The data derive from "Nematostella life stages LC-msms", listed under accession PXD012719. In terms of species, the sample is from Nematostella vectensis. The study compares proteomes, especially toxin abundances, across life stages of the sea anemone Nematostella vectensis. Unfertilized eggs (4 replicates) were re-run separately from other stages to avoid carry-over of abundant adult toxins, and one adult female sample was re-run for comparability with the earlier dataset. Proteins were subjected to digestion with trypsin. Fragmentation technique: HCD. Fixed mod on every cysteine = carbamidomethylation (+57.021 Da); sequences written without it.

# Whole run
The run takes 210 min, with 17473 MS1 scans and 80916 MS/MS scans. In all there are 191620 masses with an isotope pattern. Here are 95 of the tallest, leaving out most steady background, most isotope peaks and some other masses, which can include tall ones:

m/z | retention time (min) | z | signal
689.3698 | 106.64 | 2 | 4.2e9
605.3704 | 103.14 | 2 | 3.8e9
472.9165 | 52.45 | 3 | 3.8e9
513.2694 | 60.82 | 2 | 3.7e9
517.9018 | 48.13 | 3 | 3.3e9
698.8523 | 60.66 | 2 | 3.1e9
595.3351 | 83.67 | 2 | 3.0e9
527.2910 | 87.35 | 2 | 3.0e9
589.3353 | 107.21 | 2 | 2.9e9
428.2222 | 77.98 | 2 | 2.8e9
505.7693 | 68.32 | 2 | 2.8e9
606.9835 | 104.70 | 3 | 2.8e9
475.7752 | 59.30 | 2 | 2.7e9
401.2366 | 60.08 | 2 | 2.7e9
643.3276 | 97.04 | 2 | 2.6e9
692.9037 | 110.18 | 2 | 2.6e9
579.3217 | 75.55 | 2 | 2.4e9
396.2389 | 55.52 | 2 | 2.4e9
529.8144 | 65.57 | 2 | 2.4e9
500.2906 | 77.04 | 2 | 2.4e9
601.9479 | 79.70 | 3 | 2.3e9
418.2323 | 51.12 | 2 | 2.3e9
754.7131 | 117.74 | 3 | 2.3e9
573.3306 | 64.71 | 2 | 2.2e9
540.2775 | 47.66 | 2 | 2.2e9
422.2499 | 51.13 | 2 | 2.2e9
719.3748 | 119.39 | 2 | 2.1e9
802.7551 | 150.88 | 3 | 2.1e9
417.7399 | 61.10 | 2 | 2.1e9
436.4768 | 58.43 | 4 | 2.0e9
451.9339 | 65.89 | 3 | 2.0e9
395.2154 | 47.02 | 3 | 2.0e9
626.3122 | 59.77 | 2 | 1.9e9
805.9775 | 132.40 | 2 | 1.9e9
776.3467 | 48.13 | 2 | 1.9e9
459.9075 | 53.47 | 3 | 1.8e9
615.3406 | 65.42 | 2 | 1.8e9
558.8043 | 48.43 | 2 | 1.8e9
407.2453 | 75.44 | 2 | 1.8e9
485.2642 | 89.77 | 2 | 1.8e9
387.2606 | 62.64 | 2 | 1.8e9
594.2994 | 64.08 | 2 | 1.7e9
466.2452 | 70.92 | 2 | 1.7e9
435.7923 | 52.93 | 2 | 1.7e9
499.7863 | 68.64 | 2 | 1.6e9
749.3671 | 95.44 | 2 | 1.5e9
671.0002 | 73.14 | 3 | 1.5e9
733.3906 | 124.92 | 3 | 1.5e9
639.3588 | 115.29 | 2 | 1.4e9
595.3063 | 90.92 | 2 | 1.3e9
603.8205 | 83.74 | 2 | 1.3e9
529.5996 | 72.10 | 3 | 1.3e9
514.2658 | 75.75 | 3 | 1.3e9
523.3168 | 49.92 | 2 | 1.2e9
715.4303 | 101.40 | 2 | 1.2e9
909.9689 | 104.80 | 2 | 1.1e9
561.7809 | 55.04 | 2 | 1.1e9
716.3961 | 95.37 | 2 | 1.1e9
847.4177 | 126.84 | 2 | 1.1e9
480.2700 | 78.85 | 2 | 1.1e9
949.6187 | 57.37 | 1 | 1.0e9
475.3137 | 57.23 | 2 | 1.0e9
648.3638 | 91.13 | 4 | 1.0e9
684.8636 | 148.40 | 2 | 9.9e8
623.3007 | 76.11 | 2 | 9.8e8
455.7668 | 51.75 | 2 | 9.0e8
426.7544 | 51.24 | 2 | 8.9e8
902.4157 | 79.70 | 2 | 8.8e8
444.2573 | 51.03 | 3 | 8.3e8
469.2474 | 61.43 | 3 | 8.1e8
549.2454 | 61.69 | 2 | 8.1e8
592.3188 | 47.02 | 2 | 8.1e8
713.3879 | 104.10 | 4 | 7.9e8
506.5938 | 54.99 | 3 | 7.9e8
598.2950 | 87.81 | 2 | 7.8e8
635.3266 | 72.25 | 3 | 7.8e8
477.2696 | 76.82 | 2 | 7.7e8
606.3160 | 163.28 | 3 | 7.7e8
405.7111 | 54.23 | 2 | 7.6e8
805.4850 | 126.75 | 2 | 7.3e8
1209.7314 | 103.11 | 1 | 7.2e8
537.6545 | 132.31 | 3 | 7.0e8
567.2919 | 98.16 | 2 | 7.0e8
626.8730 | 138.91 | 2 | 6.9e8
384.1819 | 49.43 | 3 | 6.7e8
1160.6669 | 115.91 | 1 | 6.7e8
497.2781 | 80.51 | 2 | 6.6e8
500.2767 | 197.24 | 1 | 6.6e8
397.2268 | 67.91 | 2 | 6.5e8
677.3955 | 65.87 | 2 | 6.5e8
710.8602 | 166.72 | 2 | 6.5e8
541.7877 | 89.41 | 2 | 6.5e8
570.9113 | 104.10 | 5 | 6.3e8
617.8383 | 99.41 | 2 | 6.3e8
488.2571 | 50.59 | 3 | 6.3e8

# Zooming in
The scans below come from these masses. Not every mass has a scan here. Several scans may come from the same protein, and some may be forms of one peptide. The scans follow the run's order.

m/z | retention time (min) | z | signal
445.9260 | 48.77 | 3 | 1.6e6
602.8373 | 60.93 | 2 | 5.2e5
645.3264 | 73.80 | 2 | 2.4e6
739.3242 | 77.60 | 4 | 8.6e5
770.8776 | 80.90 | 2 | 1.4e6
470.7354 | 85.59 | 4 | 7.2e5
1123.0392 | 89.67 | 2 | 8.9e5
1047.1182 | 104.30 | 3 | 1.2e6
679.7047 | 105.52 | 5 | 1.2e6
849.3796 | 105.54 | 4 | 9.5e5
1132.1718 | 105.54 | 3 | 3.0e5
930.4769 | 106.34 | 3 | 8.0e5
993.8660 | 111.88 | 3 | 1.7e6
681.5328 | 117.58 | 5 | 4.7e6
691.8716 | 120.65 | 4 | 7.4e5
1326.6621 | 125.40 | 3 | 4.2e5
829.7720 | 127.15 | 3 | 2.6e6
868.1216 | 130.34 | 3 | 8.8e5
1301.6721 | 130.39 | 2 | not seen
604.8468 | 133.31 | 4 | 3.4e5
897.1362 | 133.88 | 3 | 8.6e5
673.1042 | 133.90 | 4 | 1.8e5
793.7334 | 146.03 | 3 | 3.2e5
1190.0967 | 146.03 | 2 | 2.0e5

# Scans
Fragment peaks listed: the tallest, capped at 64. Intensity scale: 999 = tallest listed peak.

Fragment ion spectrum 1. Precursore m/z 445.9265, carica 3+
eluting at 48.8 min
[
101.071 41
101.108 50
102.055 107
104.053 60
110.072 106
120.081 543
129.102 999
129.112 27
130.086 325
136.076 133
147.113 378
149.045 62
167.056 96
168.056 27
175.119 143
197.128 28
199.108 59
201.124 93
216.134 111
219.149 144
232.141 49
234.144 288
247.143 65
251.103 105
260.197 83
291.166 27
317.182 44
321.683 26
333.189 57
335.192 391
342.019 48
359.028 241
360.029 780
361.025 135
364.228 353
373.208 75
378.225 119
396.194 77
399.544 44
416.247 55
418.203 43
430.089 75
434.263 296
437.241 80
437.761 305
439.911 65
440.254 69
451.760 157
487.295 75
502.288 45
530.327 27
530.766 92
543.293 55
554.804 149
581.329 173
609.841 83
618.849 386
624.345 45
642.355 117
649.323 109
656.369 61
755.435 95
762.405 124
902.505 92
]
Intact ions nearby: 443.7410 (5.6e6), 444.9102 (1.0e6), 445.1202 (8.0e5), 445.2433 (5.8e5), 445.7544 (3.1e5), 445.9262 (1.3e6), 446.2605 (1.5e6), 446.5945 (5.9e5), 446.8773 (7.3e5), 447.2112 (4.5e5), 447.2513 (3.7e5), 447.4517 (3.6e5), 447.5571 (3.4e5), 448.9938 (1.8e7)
Peptide call: VKREELFVTSK (prob. 99%)
Peak identities:
* 129.102 = y1-H2O
* 120.081 = Imm-F
* 335.192 = y3
* 618.849 = y10++
* 147.113 = y1
* 130.086 = y1-NH3
* 434.263 = y4
* 234.144 = y2
* 581.329 = y5
* 451.760 = b7++
* 554.804 = y9++
* 219.149 = internal-FV-CO
* 378.225 = b6++
* 642.355 = b5
* 216.134 = y2-H2O
* 102.055 = Imm-E
* 755.435 = b6
* 201.124 = internal-VT
* 902.505 = b7
* 609.841 = y10-H2O++
* 440.254 = precursor-NH3+++
* 247.143 = internal-FV
* 416.247 = y4-H2O
* 101.108 = Imm-K
* 624.345 = b5-H2O
* 317.182 = y3-H2O
* 129.112 = Imm-R
* 291.166 = y5++
* 321.683 = b5++

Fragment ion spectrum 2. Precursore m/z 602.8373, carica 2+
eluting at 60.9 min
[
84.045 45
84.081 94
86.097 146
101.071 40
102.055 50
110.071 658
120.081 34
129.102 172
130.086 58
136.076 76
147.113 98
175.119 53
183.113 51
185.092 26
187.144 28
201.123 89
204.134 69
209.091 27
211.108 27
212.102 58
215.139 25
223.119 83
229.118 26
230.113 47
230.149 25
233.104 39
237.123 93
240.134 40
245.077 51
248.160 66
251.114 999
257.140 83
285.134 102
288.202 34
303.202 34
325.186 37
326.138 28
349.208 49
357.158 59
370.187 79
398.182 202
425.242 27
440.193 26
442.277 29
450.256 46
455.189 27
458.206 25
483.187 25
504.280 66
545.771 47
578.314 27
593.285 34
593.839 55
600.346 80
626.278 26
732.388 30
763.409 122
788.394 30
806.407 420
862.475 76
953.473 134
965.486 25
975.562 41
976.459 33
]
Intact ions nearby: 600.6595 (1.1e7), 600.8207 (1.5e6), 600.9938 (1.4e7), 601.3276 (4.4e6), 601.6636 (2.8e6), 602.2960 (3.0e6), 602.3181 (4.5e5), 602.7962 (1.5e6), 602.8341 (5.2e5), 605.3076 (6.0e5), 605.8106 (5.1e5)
Peptide call: QTIVYSAPAVR (prob. 99%)
Peak identities:
* 86.097 = Imm-L/I
* 600.346 = y6
* 862.475 = y8
* 136.076 = Imm-Y
* 212.102 = b2-H2O
* 175.119 = y1
* 230.113 = b2
* 84.045 = Imm-Q-NH3
* 975.562 = y9
* 101.071 = a1
* 325.186 = b3-H2O
* 442.277 = y4
* 425.242 = b4-NH3

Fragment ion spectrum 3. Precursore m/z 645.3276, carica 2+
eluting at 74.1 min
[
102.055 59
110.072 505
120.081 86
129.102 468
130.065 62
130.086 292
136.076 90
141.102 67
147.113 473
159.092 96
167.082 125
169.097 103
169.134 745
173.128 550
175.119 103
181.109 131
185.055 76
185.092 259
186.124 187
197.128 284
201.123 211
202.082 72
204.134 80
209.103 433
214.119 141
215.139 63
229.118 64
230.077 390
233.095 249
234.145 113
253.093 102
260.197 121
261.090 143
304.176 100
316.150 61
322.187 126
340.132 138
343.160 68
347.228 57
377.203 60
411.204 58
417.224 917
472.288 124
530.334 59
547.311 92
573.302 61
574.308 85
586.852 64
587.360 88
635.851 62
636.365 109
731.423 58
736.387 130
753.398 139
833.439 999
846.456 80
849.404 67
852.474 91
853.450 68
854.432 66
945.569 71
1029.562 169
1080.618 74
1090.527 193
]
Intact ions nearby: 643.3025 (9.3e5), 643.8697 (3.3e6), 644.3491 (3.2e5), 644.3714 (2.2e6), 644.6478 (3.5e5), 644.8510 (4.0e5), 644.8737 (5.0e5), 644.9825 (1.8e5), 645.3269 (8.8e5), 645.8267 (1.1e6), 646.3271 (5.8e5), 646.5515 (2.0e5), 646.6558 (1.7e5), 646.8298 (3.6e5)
Peptide call: EMPVPPVYTEK (prob. 99%)
Peak identities:
* 833.439 = y7
* 417.224 = y7++
* 147.113 = y1
* 129.102 = y1-H2O
* 130.086 = y1-NH3
* 233.095 = a2
* 1029.562 = y9
* 261.090 = b2
* 340.132 = b3-H2O
* 736.387 = y6
* 136.076 = Imm-Y
* 377.203 = y3
* 102.055 = a1

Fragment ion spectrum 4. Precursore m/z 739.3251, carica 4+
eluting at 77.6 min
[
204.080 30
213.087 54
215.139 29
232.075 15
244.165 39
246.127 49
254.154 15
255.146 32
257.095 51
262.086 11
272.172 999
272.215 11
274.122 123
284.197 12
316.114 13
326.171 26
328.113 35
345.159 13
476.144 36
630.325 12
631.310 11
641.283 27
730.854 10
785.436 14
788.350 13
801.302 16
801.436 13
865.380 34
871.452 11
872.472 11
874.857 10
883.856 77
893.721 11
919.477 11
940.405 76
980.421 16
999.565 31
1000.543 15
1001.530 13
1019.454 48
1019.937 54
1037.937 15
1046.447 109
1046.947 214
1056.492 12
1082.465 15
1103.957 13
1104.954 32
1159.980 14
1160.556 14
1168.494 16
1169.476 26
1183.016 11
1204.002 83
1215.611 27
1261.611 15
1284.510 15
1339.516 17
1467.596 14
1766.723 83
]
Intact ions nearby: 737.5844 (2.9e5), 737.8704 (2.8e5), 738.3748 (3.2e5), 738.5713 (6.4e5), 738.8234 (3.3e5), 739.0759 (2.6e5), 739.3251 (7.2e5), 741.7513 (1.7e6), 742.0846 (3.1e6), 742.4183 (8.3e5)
Peptide call: LCAEDPDLPSDKDEDDAYMIDRDPR at M+3 (prob. 90%)
Peak identities:
* 272.172 = y2
* 274.122 = b2
* 213.087 = internal-DP
* 246.127 = a2
* 1019.454 = y17++
* 476.144 = internal-CAED
* 328.113 = internal-DPD
* 255.146 = y2-NH3
* 204.080 = internal-CA-CO
* 326.171 = internal-PDL
* 801.302 = b7
* 232.075 = internal-CA
* 788.350 = y20+++
* 345.159 = b3
* 316.114 = internal-AED

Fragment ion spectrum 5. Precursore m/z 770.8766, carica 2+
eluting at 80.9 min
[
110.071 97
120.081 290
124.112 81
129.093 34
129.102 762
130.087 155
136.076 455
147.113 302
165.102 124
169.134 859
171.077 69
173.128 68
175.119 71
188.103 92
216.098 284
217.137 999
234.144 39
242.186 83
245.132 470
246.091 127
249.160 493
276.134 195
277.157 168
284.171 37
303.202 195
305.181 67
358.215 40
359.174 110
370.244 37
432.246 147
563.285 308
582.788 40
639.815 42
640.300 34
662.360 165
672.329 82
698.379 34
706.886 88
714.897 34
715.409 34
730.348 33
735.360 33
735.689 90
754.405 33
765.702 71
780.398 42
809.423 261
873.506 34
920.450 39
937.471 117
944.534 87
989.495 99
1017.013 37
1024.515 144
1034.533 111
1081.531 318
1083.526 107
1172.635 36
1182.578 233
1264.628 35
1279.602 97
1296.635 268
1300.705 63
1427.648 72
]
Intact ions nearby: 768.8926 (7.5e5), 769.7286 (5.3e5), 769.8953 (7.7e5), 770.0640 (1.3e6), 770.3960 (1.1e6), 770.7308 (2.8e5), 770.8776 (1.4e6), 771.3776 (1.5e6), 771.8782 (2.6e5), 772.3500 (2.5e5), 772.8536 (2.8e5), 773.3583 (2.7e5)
Peptide call: IMNTGSQFVMEGVK (prob. 99%)
Peak identities:
* 217.137 = a2
* 129.102 = y1-H2O
* 245.132 = b2
* 1081.531 = y10
* 563.285 = y5
* 147.113 = y1
* 120.081 = Imm-F
* 216.098 = internal-NT
* 1296.635 = y12
* 809.423 = y7
* 1182.578 = y11
* 276.134 = internal-QF
* 303.202 = y3
* 662.360 = y6
* 130.087 = y1-NH3
* 432.246 = y4
* 1024.515 = y9
* 246.091 = internal-MN
* 937.471 = y8
* 359.174 = b3
* 1279.602 = y12-NH3
* 188.103 = internal-NT-CO
* 1427.648 = y13
* 639.815 = y12-H2O++
* 582.788 = y11-H2O++
* 920.450 = y8-NH3
* 640.300 = y12-NH3++

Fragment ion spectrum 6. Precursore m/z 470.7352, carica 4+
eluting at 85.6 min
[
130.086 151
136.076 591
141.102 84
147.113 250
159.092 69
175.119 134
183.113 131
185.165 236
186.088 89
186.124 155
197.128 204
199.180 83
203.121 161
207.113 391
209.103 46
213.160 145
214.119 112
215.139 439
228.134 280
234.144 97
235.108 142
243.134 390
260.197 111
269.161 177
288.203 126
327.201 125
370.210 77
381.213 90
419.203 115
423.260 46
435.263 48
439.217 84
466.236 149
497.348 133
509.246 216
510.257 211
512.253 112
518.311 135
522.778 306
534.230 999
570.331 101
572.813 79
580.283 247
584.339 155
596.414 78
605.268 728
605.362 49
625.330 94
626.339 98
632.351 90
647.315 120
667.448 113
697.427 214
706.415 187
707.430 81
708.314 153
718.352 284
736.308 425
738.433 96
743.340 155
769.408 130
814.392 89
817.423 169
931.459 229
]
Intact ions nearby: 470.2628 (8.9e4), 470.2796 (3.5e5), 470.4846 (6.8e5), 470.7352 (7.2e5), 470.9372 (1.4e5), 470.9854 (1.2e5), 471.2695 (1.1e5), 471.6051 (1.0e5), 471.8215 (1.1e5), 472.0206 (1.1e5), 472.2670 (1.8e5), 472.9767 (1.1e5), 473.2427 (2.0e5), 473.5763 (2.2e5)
Peptide call: RFDDAMVLNVAHAYEK at M+1 (prob. 99%)
Peak identities:
* 534.230 = b4
* 605.268 = b5
* 136.076 = Imm-Y
* 736.308 = b6
* 207.113 = internal-AY-CO
* 522.778 = y9++
* 718.352 = y6
* 228.134 = internal-LN
* 147.113 = y1
* 185.165 = internal-VL-CO
* 931.459 = y8
* 510.257 = y4
* 817.423 = y7
* 186.124 = internal-NV-CO
* 708.314 = a6
* 130.086 = y1-NH3
* 466.236 = y8++
* 213.160 = internal-VL
* 235.108 = internal-AY
* 327.201 = internal-VLN
* 647.315 = y5
* 419.203 = b3
* 214.119 = internal-NV
* 439.217 = y3
* 209.103 = internal-AH

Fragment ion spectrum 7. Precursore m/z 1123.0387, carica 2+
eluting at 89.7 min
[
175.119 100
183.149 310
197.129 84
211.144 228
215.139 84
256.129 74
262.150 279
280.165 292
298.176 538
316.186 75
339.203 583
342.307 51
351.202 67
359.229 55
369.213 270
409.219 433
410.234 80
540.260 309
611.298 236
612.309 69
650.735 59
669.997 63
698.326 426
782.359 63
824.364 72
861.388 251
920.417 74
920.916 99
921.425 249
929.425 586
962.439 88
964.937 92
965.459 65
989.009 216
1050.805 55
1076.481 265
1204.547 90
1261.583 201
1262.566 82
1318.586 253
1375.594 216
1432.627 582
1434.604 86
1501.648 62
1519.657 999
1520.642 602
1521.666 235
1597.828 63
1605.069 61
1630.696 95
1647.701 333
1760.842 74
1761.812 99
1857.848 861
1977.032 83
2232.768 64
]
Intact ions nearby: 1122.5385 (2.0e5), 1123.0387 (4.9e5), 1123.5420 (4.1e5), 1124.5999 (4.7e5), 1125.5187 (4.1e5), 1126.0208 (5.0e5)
Peptide call: ITTAPLQSGGGGQNTYSAMFSR at M+1 (prob. 99%)
Peak identities:
* 1519.657 = y15
* 1857.848 = y18
* 929.425 = y18++
* 339.203 = internal-PLQ
* 1432.627 = y14
* 298.176 = b3-H2O
* 409.219 = y3
* 698.326 = y6
* 1647.701 = y16
* 183.149 = internal-PL-CO
* 540.260 = y4
* 262.150 = y2
* 369.213 = b4-H2O
* 1076.481 = y9
* 1318.586 = y12
* 861.388 = y7
* 921.425 = y18-NH3++ isotope
* 611.298 = y5
* 211.144 = internal-PL
* 1375.594 = y13
* 175.119 = y1
* 920.916 = y18-NH3++
* 1630.696 = y16-NH3
* 964.937 = y19++
* 1204.547 = y10
* 962.439 = y8
* 197.129 = b2-H2O
* 215.139 = b2
* 316.186 = b3
* 920.417 = y18-H2O++
* 824.364 = y16++
* 1501.648 = y15-H2O

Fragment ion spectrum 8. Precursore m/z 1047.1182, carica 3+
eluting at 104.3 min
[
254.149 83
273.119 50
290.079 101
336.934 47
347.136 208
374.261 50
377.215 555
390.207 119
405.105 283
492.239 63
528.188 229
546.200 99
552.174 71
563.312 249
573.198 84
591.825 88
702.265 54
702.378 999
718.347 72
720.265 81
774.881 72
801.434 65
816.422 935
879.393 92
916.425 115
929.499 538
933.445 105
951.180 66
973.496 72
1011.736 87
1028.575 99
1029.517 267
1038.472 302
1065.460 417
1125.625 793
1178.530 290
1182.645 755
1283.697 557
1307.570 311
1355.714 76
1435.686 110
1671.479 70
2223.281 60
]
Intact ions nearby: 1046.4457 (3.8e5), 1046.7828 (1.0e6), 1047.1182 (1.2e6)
Peptide call: SVCEDFCCSGESYSNATGPVLNPLDTTR at M+3 (prob. 90%)
Peak identities:
* 702.378 = y6
* 816.422 = y7
* 1125.625 = y10
* 1182.645 = y11
* 1283.697 = y12
* 377.215 = y3
* 929.499 = y8
* 405.105 = internal-CED
* 563.312 = y10++
* 347.136 = b3
* 290.079 = internal-CE
* 1028.575 = y9
* 591.825 = y11++
* 573.198 = b5-H2O
* 254.149 = internal-GPV
* 720.265 = b6-H2O
* 552.174 = internal-CEDF
* 492.239 = y4
* 273.119 = internal-SNA

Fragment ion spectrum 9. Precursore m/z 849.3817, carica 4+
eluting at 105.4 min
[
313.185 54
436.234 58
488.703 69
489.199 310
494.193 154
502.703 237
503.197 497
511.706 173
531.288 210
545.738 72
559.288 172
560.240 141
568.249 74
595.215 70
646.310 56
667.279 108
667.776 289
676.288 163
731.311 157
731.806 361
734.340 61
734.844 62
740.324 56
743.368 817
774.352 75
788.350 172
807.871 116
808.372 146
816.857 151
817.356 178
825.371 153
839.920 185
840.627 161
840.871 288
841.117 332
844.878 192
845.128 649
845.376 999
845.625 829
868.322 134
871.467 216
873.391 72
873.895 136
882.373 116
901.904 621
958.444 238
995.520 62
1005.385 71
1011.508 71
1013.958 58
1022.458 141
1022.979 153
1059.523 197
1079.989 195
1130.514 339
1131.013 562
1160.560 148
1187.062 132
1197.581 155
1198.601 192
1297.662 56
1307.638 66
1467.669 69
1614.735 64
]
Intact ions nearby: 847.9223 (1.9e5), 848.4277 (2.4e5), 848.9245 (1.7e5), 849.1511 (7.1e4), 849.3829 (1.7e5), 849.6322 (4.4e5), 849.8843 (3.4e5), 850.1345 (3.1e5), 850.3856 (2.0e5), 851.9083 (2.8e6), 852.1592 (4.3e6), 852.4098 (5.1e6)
Peptide call: QGSSHDWSHITDQIGMFCFTGMKPDQVER (prob. 99%)
Peak identities:
* 845.376 = precursor-NH3++++ isotope
* 845.625 = precursor-NH3++++ 2nd isotope
* 743.368 = y6
* 845.128 = precursor-NH3++++
* 901.904 = y15++
* 1131.013 = y19++ isotope
* 503.197 = b9-NH3++
* 731.806 = b13-NH3++
* 1130.514 = y19++
* 667.776 = b12-NH3++
* 958.444 = y16++
* 502.703 = b9-H2O++
* 871.467 = y7
* 531.288 = y4
* 1059.523 = y9
* 1079.989 = y18++
* 844.878 = precursor-H2O++++
* 817.356 = b15-NH3++ isotope
* 511.706 = b9++
* 788.350 = b14-NH3++
* 676.288 = b12++
* 731.311 = b13-H2O++
* 825.371 = b15++
* 816.857 = b15-NH3++
* 1160.560 = y10
* 808.372 = y13++ isotope
* 873.895 = y14++ isotope
* 868.322 = b8-NH3
* 1187.062 = y20++
* 807.871 = y13++
* 882.373 = b16-NH3++
* 667.279 = b12-H2O++
* 568.249 = b10++
* 873.391 = y14++
* 1005.385 = b9-NH3
* 595.215 = b6-NH3
* 1467.669 = y12
* 1307.638 = y11
* 1614.735 = y13
* 734.844 = y12++ isotope
* 734.340 = y12++
* 1013.958 = y17-NH3++
* 436.234 = y7++
* 740.324 = b13++
* 646.310 = y5

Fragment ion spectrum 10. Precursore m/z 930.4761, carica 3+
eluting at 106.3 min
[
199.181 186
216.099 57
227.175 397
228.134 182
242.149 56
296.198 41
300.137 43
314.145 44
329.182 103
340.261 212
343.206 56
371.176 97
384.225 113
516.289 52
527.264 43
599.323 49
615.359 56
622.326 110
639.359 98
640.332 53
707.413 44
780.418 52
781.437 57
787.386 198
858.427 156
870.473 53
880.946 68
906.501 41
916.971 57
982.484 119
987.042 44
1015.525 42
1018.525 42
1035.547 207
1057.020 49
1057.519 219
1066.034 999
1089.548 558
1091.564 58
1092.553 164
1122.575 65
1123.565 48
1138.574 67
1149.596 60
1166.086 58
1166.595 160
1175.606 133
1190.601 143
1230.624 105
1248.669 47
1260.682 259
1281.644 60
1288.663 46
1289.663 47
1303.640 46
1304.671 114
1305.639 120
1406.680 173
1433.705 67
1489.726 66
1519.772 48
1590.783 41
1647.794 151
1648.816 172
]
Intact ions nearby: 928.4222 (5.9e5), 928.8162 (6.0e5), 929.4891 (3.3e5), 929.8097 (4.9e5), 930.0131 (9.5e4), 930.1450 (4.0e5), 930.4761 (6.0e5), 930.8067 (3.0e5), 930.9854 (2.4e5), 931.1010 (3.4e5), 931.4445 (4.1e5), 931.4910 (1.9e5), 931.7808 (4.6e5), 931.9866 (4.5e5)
Peptide call: LNTGASIPAMALGTWQSSKEEVGNAVR at M+2 (prob. 99%)
Peak identities:
* 1066.034 = y20++
* 1057.519 = y20-NH3++
* 787.386 = y14-NH3++
* 228.134 = b2
* 1166.595 = y22++ isotope
* 1647.794 = y15
* 1175.606 = y11
* 329.182 = b3
* 371.176 = internal-PAMA
* 880.946 = y16++
* 1489.726 = y13
* 1122.575 = y21++
* 1281.644 = b14-NH3
* 1166.086 = y22++
* 216.099 = internal-GAS
* 615.359 = y6
* 242.149 = internal-ALG
* 640.332 = b7-NH3
* 516.289 = y5
* 1057.020 = y20-H2O++
* 1123.565 = b12-NH3
* 1303.640 = y12
* 300.137 = internal-PAM
* 1590.783 = y14

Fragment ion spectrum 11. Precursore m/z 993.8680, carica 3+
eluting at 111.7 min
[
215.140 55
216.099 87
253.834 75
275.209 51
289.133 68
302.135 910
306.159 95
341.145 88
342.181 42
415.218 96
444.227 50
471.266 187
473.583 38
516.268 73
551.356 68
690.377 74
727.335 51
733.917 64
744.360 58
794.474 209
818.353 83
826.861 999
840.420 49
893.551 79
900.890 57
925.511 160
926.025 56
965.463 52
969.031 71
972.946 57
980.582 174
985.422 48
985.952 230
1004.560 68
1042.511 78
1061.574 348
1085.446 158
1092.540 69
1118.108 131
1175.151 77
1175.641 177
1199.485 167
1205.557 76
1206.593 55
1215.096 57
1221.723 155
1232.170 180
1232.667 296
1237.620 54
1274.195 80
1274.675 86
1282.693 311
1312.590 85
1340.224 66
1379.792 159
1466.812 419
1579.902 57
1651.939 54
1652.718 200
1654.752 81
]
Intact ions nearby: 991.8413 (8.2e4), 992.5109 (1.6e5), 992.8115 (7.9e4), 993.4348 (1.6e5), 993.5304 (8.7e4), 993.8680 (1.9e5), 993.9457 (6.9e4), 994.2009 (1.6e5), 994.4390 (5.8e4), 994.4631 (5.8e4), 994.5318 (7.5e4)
Peptide call: SDVITNNLNASAQAISGTGALSVGSVYLKK at M+1 (prob. 99%)
Peak identities:
* 302.135 = b3
* 1466.812 = y15
* 1061.574 = y22++
* 1282.693 = y26++
* 1232.667 = y25++ isotope
* 794.474 = y7
* 1232.170 = y25++
* 980.582 = y9
* 925.511 = y19++
* 1379.792 = y14
* 1221.723 = y12
* 1118.108 = y23++
* 415.218 = b4
* 216.099 = internal-TN
* 1274.195 = y26-NH3++
* 893.551 = y8
* 1042.511 = b10
* 1175.151 = y24++
* 516.268 = b5
* 969.031 = y20++
* 1004.560 = y21++
* 551.356 = y4
* 733.917 = y15++
* 744.360 = b7
* 1579.902 = y16
* 215.140 = internal-IT
* 727.335 = b7-NH3
* 275.209 = y2
* 840.420 = b8-NH3

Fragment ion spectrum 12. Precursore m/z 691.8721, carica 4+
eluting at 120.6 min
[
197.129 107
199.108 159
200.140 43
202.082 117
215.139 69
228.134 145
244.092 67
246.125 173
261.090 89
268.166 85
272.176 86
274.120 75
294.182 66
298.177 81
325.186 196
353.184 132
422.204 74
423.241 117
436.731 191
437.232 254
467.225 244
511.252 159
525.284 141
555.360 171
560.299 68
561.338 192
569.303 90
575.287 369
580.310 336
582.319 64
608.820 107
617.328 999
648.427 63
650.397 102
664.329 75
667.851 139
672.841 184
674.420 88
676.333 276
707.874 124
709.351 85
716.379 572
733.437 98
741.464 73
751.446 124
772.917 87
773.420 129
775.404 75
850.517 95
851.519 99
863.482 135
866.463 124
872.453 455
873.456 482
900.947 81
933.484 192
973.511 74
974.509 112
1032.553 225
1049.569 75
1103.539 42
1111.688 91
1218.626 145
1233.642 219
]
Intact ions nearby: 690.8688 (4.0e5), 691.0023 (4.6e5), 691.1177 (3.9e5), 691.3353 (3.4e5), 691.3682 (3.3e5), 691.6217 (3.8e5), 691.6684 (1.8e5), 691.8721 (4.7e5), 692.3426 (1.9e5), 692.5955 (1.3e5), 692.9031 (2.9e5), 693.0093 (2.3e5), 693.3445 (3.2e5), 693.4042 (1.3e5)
Peptide call: KFFPGIQDVWLPTPSWGNHGPILR at M+2 (prob. 90%)
Peak identities:
* 617.328 = y11++
* 716.379 = y13++
* 1032.553 = b9
* 1233.642 = y11
* 933.484 = b8
* 555.360 = y5
* 511.252 = internal-PGIQD
* 1218.626 = b10
* 525.284 = y9++
* 667.851 = y12++
* 863.482 = y8
* 773.420 = y14++ isotope
* 707.874 = y13-NH3++
* 423.241 = b3
* 608.820 = y11-NH3++
* 772.917 = y14++
* 268.166 = internal-PGI
* 1049.569 = y9

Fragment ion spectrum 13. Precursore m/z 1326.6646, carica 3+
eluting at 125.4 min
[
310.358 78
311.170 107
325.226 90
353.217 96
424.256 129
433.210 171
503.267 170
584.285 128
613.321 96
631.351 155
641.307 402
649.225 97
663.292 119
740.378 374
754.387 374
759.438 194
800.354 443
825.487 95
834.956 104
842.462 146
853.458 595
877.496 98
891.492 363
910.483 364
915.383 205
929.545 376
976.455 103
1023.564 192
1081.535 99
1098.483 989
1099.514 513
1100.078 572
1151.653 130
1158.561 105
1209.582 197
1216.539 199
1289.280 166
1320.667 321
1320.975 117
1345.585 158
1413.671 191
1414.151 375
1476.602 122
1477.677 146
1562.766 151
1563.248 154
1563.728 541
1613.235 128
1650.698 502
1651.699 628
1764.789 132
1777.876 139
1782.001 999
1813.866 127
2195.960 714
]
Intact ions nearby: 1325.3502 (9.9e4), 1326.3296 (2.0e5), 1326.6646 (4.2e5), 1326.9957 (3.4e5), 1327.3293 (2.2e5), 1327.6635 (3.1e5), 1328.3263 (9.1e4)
Peptide call: IPAAACGIVGLKPTYGLVPYTAISSMETSLDHCGPMAK at M+1 (prob. 90%)
Peak identities:
* 1782.001 = b18
* 1098.483 = y20++
* 2195.960 = y20
* 1651.699 = y15 isotope
* 853.458 = b9
* 1650.698 = y15
* 800.354 = y7
* 641.307 = b7
* 754.387 = b8
* 910.483 = b10
* 891.492 = b18++
* 1320.667 = precursor-NH3+++
* 915.383 = y8
* 1216.539 = y11
* 1023.564 = b11
* 1413.671 = y26++
* 433.210 = internal-PYTA
* 503.267 = y5
* 1345.585 = y12
* 1562.766 = y29++
* 1151.653 = b12
* 424.256 = b5
* 584.285 = b6
* 1476.602 = y13
* 663.292 = y6
* 311.170 = internal-PAAA
* 353.217 = b4

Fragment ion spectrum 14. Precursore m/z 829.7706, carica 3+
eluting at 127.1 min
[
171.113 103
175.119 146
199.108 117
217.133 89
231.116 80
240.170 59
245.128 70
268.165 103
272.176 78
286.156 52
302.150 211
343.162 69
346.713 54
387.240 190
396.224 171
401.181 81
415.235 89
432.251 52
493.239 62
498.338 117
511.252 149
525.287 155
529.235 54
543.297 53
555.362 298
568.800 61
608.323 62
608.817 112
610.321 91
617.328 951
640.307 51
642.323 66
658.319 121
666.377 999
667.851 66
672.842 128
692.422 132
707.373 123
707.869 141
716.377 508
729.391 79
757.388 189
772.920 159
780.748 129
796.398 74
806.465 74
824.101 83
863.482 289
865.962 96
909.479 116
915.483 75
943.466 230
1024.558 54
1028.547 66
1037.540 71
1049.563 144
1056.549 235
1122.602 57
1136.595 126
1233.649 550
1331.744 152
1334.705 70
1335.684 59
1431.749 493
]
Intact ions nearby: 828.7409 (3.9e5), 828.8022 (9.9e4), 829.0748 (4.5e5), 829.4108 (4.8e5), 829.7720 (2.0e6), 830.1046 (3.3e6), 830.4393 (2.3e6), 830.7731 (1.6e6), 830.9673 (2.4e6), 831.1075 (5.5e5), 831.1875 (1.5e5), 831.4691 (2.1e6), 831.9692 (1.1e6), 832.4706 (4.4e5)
Peptide call: FPGIQDVWLPTPSWGNHGPILR (prob. 98%)
Peak identities:
* 617.328 = y11++
* 1233.649 = y11
* 716.377 = y13++
* 1431.749 = y13
* 555.362 = y5
* 863.482 = y8
* 1056.549 = b9
* 943.466 = b8
* 302.150 = b3
* 387.240 = a4
* 757.388 = b7
* 396.224 = internal-PGIQ
* 772.920 = y14++
* 525.287 = y9++
* 511.252 = internal-PGIQD
* 175.119 = y1
* 1049.563 = y9
* 707.869 = y13-NH3++
* 692.422 = y6
* 780.748 = y21+++
* 1136.595 = y10
* 707.373 = y13-H2O++
* 658.319 = b6
* 498.338 = y4
* 199.108 = internal-PT
* 608.817 = y11-NH3++
* 268.165 = internal-PGI
* 171.113 = internal-GI
* 865.962 = y15++
* 610.321 = internal-PGIQDV
* 217.133 = a2
* 415.235 = b4
* 824.101 = precursor-NH3+++
* 401.181 = internal-DVW
* 729.391 = a7
* 806.465 = y7
* 1334.705 = y12
* 245.128 = b2
* 343.162 = internal-QDV
* 667.851 = y12++
* 608.323 = y11-H2O++
* 568.800 = y10++
* 346.713 = y6++
* 543.297 = b5
* 286.156 = internal-VW
* 640.307 = b6-H2O

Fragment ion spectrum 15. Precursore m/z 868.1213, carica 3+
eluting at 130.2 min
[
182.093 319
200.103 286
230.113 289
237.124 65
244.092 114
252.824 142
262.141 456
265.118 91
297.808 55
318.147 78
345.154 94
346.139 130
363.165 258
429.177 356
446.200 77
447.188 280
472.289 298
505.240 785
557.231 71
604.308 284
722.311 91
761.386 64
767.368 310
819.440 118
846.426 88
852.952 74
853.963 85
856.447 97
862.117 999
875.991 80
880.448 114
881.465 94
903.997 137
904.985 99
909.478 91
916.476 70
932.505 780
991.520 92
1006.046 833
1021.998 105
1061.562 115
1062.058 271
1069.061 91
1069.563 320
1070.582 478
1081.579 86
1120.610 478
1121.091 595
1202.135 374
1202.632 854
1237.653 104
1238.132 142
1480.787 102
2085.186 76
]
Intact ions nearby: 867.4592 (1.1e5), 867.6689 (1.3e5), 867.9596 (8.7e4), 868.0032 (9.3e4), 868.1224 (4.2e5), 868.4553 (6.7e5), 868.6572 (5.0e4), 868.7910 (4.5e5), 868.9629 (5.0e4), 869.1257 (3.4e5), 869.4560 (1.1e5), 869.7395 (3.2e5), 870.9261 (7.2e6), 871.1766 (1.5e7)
Peptide call: QAYTQFGGLRPFGVSILYVGWDK (prob. 99%)
Peak identities:
* 862.117 = precursor-H2O+++
* 1202.632 = y21++ isotope
* 1006.046 = y18++
* 505.240 = y4
* 932.505 = y17++
* 1120.610 = y20++
* 262.141 = y2
* 1202.135 = y21++
* 1069.563 = b20-NH3++
* 182.093 = b2-H2O
* 767.368 = y6
* 230.113 = internal-TQ
* 200.103 = b2
* 604.308 = y5
* 447.188 = b4-NH3
* 1062.058 = y19-NH3++ isotope
* 363.165 = b3
* 903.997 = y16++
* 346.139 = b3-NH3
* 1061.562 = y19-NH3++
* 880.448 = y7
* 1237.653 = y22++
* 1480.787 = y13
* 345.154 = b3-H2O
* 991.520 = b18-NH3++
* 722.311 = b6-NH3
* 909.478 = b17-H2O++
* 1069.061 = b20-H2O++
* 265.118 = internal-YT
* 446.200 = b4-H2O
* 852.952 = b16-H2O++
* 237.124 = internal-YT-CO

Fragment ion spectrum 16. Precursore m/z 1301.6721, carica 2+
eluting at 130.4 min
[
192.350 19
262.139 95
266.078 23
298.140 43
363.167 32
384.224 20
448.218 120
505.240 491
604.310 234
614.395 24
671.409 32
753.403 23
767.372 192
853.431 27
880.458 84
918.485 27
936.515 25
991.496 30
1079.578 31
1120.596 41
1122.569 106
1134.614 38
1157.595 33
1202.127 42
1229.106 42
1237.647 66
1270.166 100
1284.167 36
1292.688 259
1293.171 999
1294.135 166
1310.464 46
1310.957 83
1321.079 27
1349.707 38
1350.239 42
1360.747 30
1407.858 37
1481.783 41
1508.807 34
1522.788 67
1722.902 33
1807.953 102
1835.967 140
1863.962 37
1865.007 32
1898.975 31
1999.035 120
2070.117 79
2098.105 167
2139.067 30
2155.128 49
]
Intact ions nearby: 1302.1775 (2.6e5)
The same neutral mass as scan 15, in a different charge state and at about the same time. Shared peaks include that scan's y2, y4, y5, y6, y7, y20++, y21++ and y22++.
Peptide call: QAYTQFGGLRPFGVSILYVGWDK (prob. 99%)
Peak identities:
* 1293.171 = precursor-NH3++
* 505.240 = y4
* 604.310 = y5
* 767.372 = y6
* 2098.105 = b19
* 1835.967 = b17
* 1999.035 = b18
* 448.218 = y3
* 1122.569 = b10
* 262.139 = y2
* 880.458 = y7
* 2070.117 = a19
* 1522.788 = b14
* 1237.647 = y22++
* 2155.128 = b20
* 1202.127 = y21++
* 1120.596 = y20++
* 1722.902 = b16
* 363.167 = b3
* 918.485 = b17++
* 853.431 = b16-NH3++

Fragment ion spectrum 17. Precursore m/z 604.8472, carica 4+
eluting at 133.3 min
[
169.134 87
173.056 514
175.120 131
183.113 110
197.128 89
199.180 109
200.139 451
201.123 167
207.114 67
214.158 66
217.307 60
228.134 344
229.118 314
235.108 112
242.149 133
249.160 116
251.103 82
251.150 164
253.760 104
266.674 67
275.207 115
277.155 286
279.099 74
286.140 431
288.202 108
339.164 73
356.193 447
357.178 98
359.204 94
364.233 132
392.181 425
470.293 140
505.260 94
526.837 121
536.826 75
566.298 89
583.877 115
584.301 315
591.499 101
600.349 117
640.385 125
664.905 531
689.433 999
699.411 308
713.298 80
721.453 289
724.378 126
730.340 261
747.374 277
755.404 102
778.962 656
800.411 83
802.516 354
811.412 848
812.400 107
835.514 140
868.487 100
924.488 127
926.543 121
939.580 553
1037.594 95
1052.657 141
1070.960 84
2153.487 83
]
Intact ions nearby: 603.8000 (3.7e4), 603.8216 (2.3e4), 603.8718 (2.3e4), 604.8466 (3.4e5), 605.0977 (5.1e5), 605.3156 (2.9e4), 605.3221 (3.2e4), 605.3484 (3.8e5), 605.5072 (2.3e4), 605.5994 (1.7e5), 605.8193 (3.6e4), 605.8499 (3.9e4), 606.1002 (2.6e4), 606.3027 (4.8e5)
Peptide call: NLQLDYLDLYLIHIPVAFKK (prob. 99%)
Peak identities:
* 689.433 = y6
* 778.962 = y13++
* 939.580 = y8
* 664.905 = y11++
* 200.139 = a2
* 356.193 = b3
* 392.181 = internal-LDY
* 802.516 = y7
* 228.134 = b2
* 584.301 = b5
* 229.118 = internal-LD
* 721.453 = y12++
* 277.155 = internal-YL
* 747.374 = b6
* 730.340 = b6-NH3
* 201.123 = internal-LD-CO
* 251.150 = internal-IH
* 1052.657 = y9
* 470.293 = y8++
* 835.514 = y14++
* 242.149 = internal-LQ
* 364.233 = internal-LIH
* 526.837 = y9++
* 600.349 = precursor-H2O++++
* 249.160 = internal-YL-CO
* 275.207 = y2
* 357.178 = internal-QLD
* 566.298 = b5-H2O
* 197.128 = internal-PV
* 169.134 = internal-PV-CO
* 251.103 = internal-DY-CO
* 279.099 = internal-DY
* 339.164 = b3-NH3

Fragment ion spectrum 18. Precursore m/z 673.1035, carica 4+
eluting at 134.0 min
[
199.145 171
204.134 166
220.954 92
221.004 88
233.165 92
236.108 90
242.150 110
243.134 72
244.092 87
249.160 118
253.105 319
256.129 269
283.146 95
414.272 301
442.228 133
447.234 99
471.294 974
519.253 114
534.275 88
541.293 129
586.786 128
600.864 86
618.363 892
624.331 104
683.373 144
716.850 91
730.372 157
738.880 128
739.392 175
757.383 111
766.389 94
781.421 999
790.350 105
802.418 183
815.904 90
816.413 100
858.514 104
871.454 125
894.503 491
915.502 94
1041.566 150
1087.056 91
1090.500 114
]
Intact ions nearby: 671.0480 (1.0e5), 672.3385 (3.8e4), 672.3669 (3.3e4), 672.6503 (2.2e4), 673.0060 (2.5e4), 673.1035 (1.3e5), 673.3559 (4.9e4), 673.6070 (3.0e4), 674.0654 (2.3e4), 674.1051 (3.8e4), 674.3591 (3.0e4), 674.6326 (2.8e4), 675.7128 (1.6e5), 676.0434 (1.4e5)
Peptide call: VVQDVKPLMDSYTATFLYFGPLGK (prob. 99%)
Peak identities:
* 781.421 = y7
* 471.294 = y5
* 618.363 = y6
* 894.503 = y8
* 414.272 = y4
* 739.392 = y13++
* 199.145 = b2
* 204.134 = y2
* 730.372 = b13-NH3++
* 1041.566 = y9
* 442.228 = b4
* 541.293 = b5
* 738.880 = b13++
* 816.413 = b15-NH3++
* 815.904 = b15-H2O++
* 244.092 = internal-QD

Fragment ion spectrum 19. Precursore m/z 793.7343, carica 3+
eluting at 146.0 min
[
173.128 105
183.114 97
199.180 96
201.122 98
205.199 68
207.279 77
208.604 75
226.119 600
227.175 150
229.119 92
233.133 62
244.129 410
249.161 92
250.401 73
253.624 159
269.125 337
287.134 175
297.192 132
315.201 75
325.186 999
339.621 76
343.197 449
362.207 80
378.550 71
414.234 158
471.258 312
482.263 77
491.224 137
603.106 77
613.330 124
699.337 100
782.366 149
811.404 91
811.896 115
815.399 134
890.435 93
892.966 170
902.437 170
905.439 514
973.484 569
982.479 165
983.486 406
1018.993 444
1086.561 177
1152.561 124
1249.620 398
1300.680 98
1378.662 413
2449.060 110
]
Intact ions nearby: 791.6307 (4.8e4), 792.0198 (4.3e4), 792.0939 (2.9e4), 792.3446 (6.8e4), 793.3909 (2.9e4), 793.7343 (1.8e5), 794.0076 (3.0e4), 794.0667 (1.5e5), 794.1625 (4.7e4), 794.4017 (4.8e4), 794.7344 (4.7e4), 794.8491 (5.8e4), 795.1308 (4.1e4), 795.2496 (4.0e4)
Peptide call: [Carbamyl]-ISVAGVTSGSVEYLASAMHEVTK (prob. 90%)
Peak identities:
* 325.186 = b3-H2O
* 226.119 = b2-H2O
* 973.484 = y9
* 905.439 = y17++
* 343.197 = b3
* 1018.993 = y20++
* 1378.662 = y12
* 244.129 = b2
* 983.486 = y19++
* 1249.620 = y11
* 471.258 = b5
* 1086.561 = y10
* 902.437 = y8
* 414.234 = b4
* 815.399 = y7
* 613.330 = y5
* 173.128 = internal-VT-CO
* 201.122 = internal-VT
* 183.114 = internal-VT-H2O
* 229.119 = internal-VE
* 811.404 = y15++
* 315.201 = a3

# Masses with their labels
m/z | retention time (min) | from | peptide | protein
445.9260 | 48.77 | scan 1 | VKREELFVTSK | NADP-dependent oxidoreductase domain-containing protein (A7SIT3)
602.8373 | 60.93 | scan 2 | QTIVYSAPAVR | Amidase domain-containing protein (A7SDJ7)
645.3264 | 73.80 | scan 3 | EMPVPPVYTEK | Amidase domain-containing protein (A7SDJ7)
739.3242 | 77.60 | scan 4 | LCAEDPDLPSDKDEDDAYMIDRDPR at M+3 | BTB domain-containing protein (A7S880)
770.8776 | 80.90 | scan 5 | IMNTGSQFVMEGVK | Sec1 family domain-containing protein 1 (A7SV88)
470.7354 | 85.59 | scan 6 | RFDDAMVLNVAHAYEK at M+1 | Amidase domain-containing protein (A7SDJ7)
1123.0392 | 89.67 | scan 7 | ITTAPLQSGGGGQNTYSAMFSR at M+1 | Sec1 family domain-containing protein 1 (A7SV88)
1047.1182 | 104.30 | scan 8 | SVCEDFCCSGESYSNATGPVLNPLDTTR at M+3 | Amidase domain-containing protein (A7SDJ7)
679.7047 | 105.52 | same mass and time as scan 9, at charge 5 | QGSSHDWSHITDQIGMFCFTGMKPDQVER | Aspartate aminotransferase (A7RMR5)
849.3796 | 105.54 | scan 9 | QGSSHDWSHITDQIGMFCFTGMKPDQVER | Aspartate aminotransferase (A7RMR5)
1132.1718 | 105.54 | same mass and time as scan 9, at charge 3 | QGSSHDWSHITDQIGMFCFTGMKPDQVER | Aspartate aminotransferase (A7RMR5)
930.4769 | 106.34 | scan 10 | LNTGASIPAMALGTWQSSKEEVGNAVR at M+2 | NADP-dependent oxidoreductase domain-containing protein (A7SIT3)
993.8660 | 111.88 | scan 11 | SDVITNNLNASAQAISGTGALSVGSVYLKK at M+1 | Aspartate aminotransferase (A7RMR5)
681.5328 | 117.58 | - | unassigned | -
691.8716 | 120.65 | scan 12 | KFFPGIQDVWLPTPSWGNHGPILR at M+2 | Aspartate aminotransferase (A7RMR5)
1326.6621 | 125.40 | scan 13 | IPAAACGIVGLKPTYGLVPYTAISSMETSLDHCGPMAK at M+1 | Amidase domain-containing protein (A7SDJ7)
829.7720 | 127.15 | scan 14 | FPGIQDVWLPTPSWGNHGPILR | Aspartate aminotransferase (A7RMR5)
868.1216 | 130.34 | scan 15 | QAYTQFGGLRPFGVSILYVGWDK | Proteasome subunit alpha type-4 (A7T700)
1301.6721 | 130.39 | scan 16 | QAYTQFGGLRPFGVSILYVGWDK | Proteasome subunit alpha type-4 (A7T700)
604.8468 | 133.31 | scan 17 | NLQLDYLDLYLIHIPVAFKK | NADP-dependent oxidoreductase domain-containing protein (A7SIT3)
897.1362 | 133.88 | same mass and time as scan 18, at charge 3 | VVQDVKPLMDSYTATFLYFGPLGK | 3-hydroxyisobutyrate dehydrogenase (A7RG59)
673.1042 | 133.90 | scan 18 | VVQDVKPLMDSYTATFLYFGPLGK | 3-hydroxyisobutyrate dehydrogenase (A7RG59)
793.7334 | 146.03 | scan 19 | [Carbamyl]-ISVAGVTSGSVEYLASAMHEVTK | Aspartate aminotransferase (A7RMR5)
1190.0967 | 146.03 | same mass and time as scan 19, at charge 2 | [Carbamyl]-ISVAGVTSGSVEYLASAMHEVTK | Aspartate aminotransferase (A7RMR5)

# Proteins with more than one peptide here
- Scans 1, 10 and 17: 3 peptides of NADP-dependent oxidoreductase domain-containing protein (NEMVEDRAFT_v1g190239, A7SIT3). These scans cover residues 10-36, 71-81 and 102-121 of its 323 residues.
- Scans 2, 3, 6, 8 and 13: 5 peptides of Amidase domain-containing protein (NEMVEDRAFT_v1g188563, A7SDJ7). These scans cover residues 16-26, 162-189, 221-258, 285-295 and 454-469 of its 476 residues.
- Scans 5 and 7: 2 peptides of Sec1 family domain-containing protein 1 (NEMVEDRAFT_v1g193946, A7SV88). These scans cover residues 495-530 of its 640 residues.
- Scans 9, 11, 12, 14 and 19: 5 peptides of Aspartate aminotransferase (NEMVEDRAFT_v1g86861, A7RMR5). These scans cover residues 93-145, 340-368 and 383-405 of its 405 residues.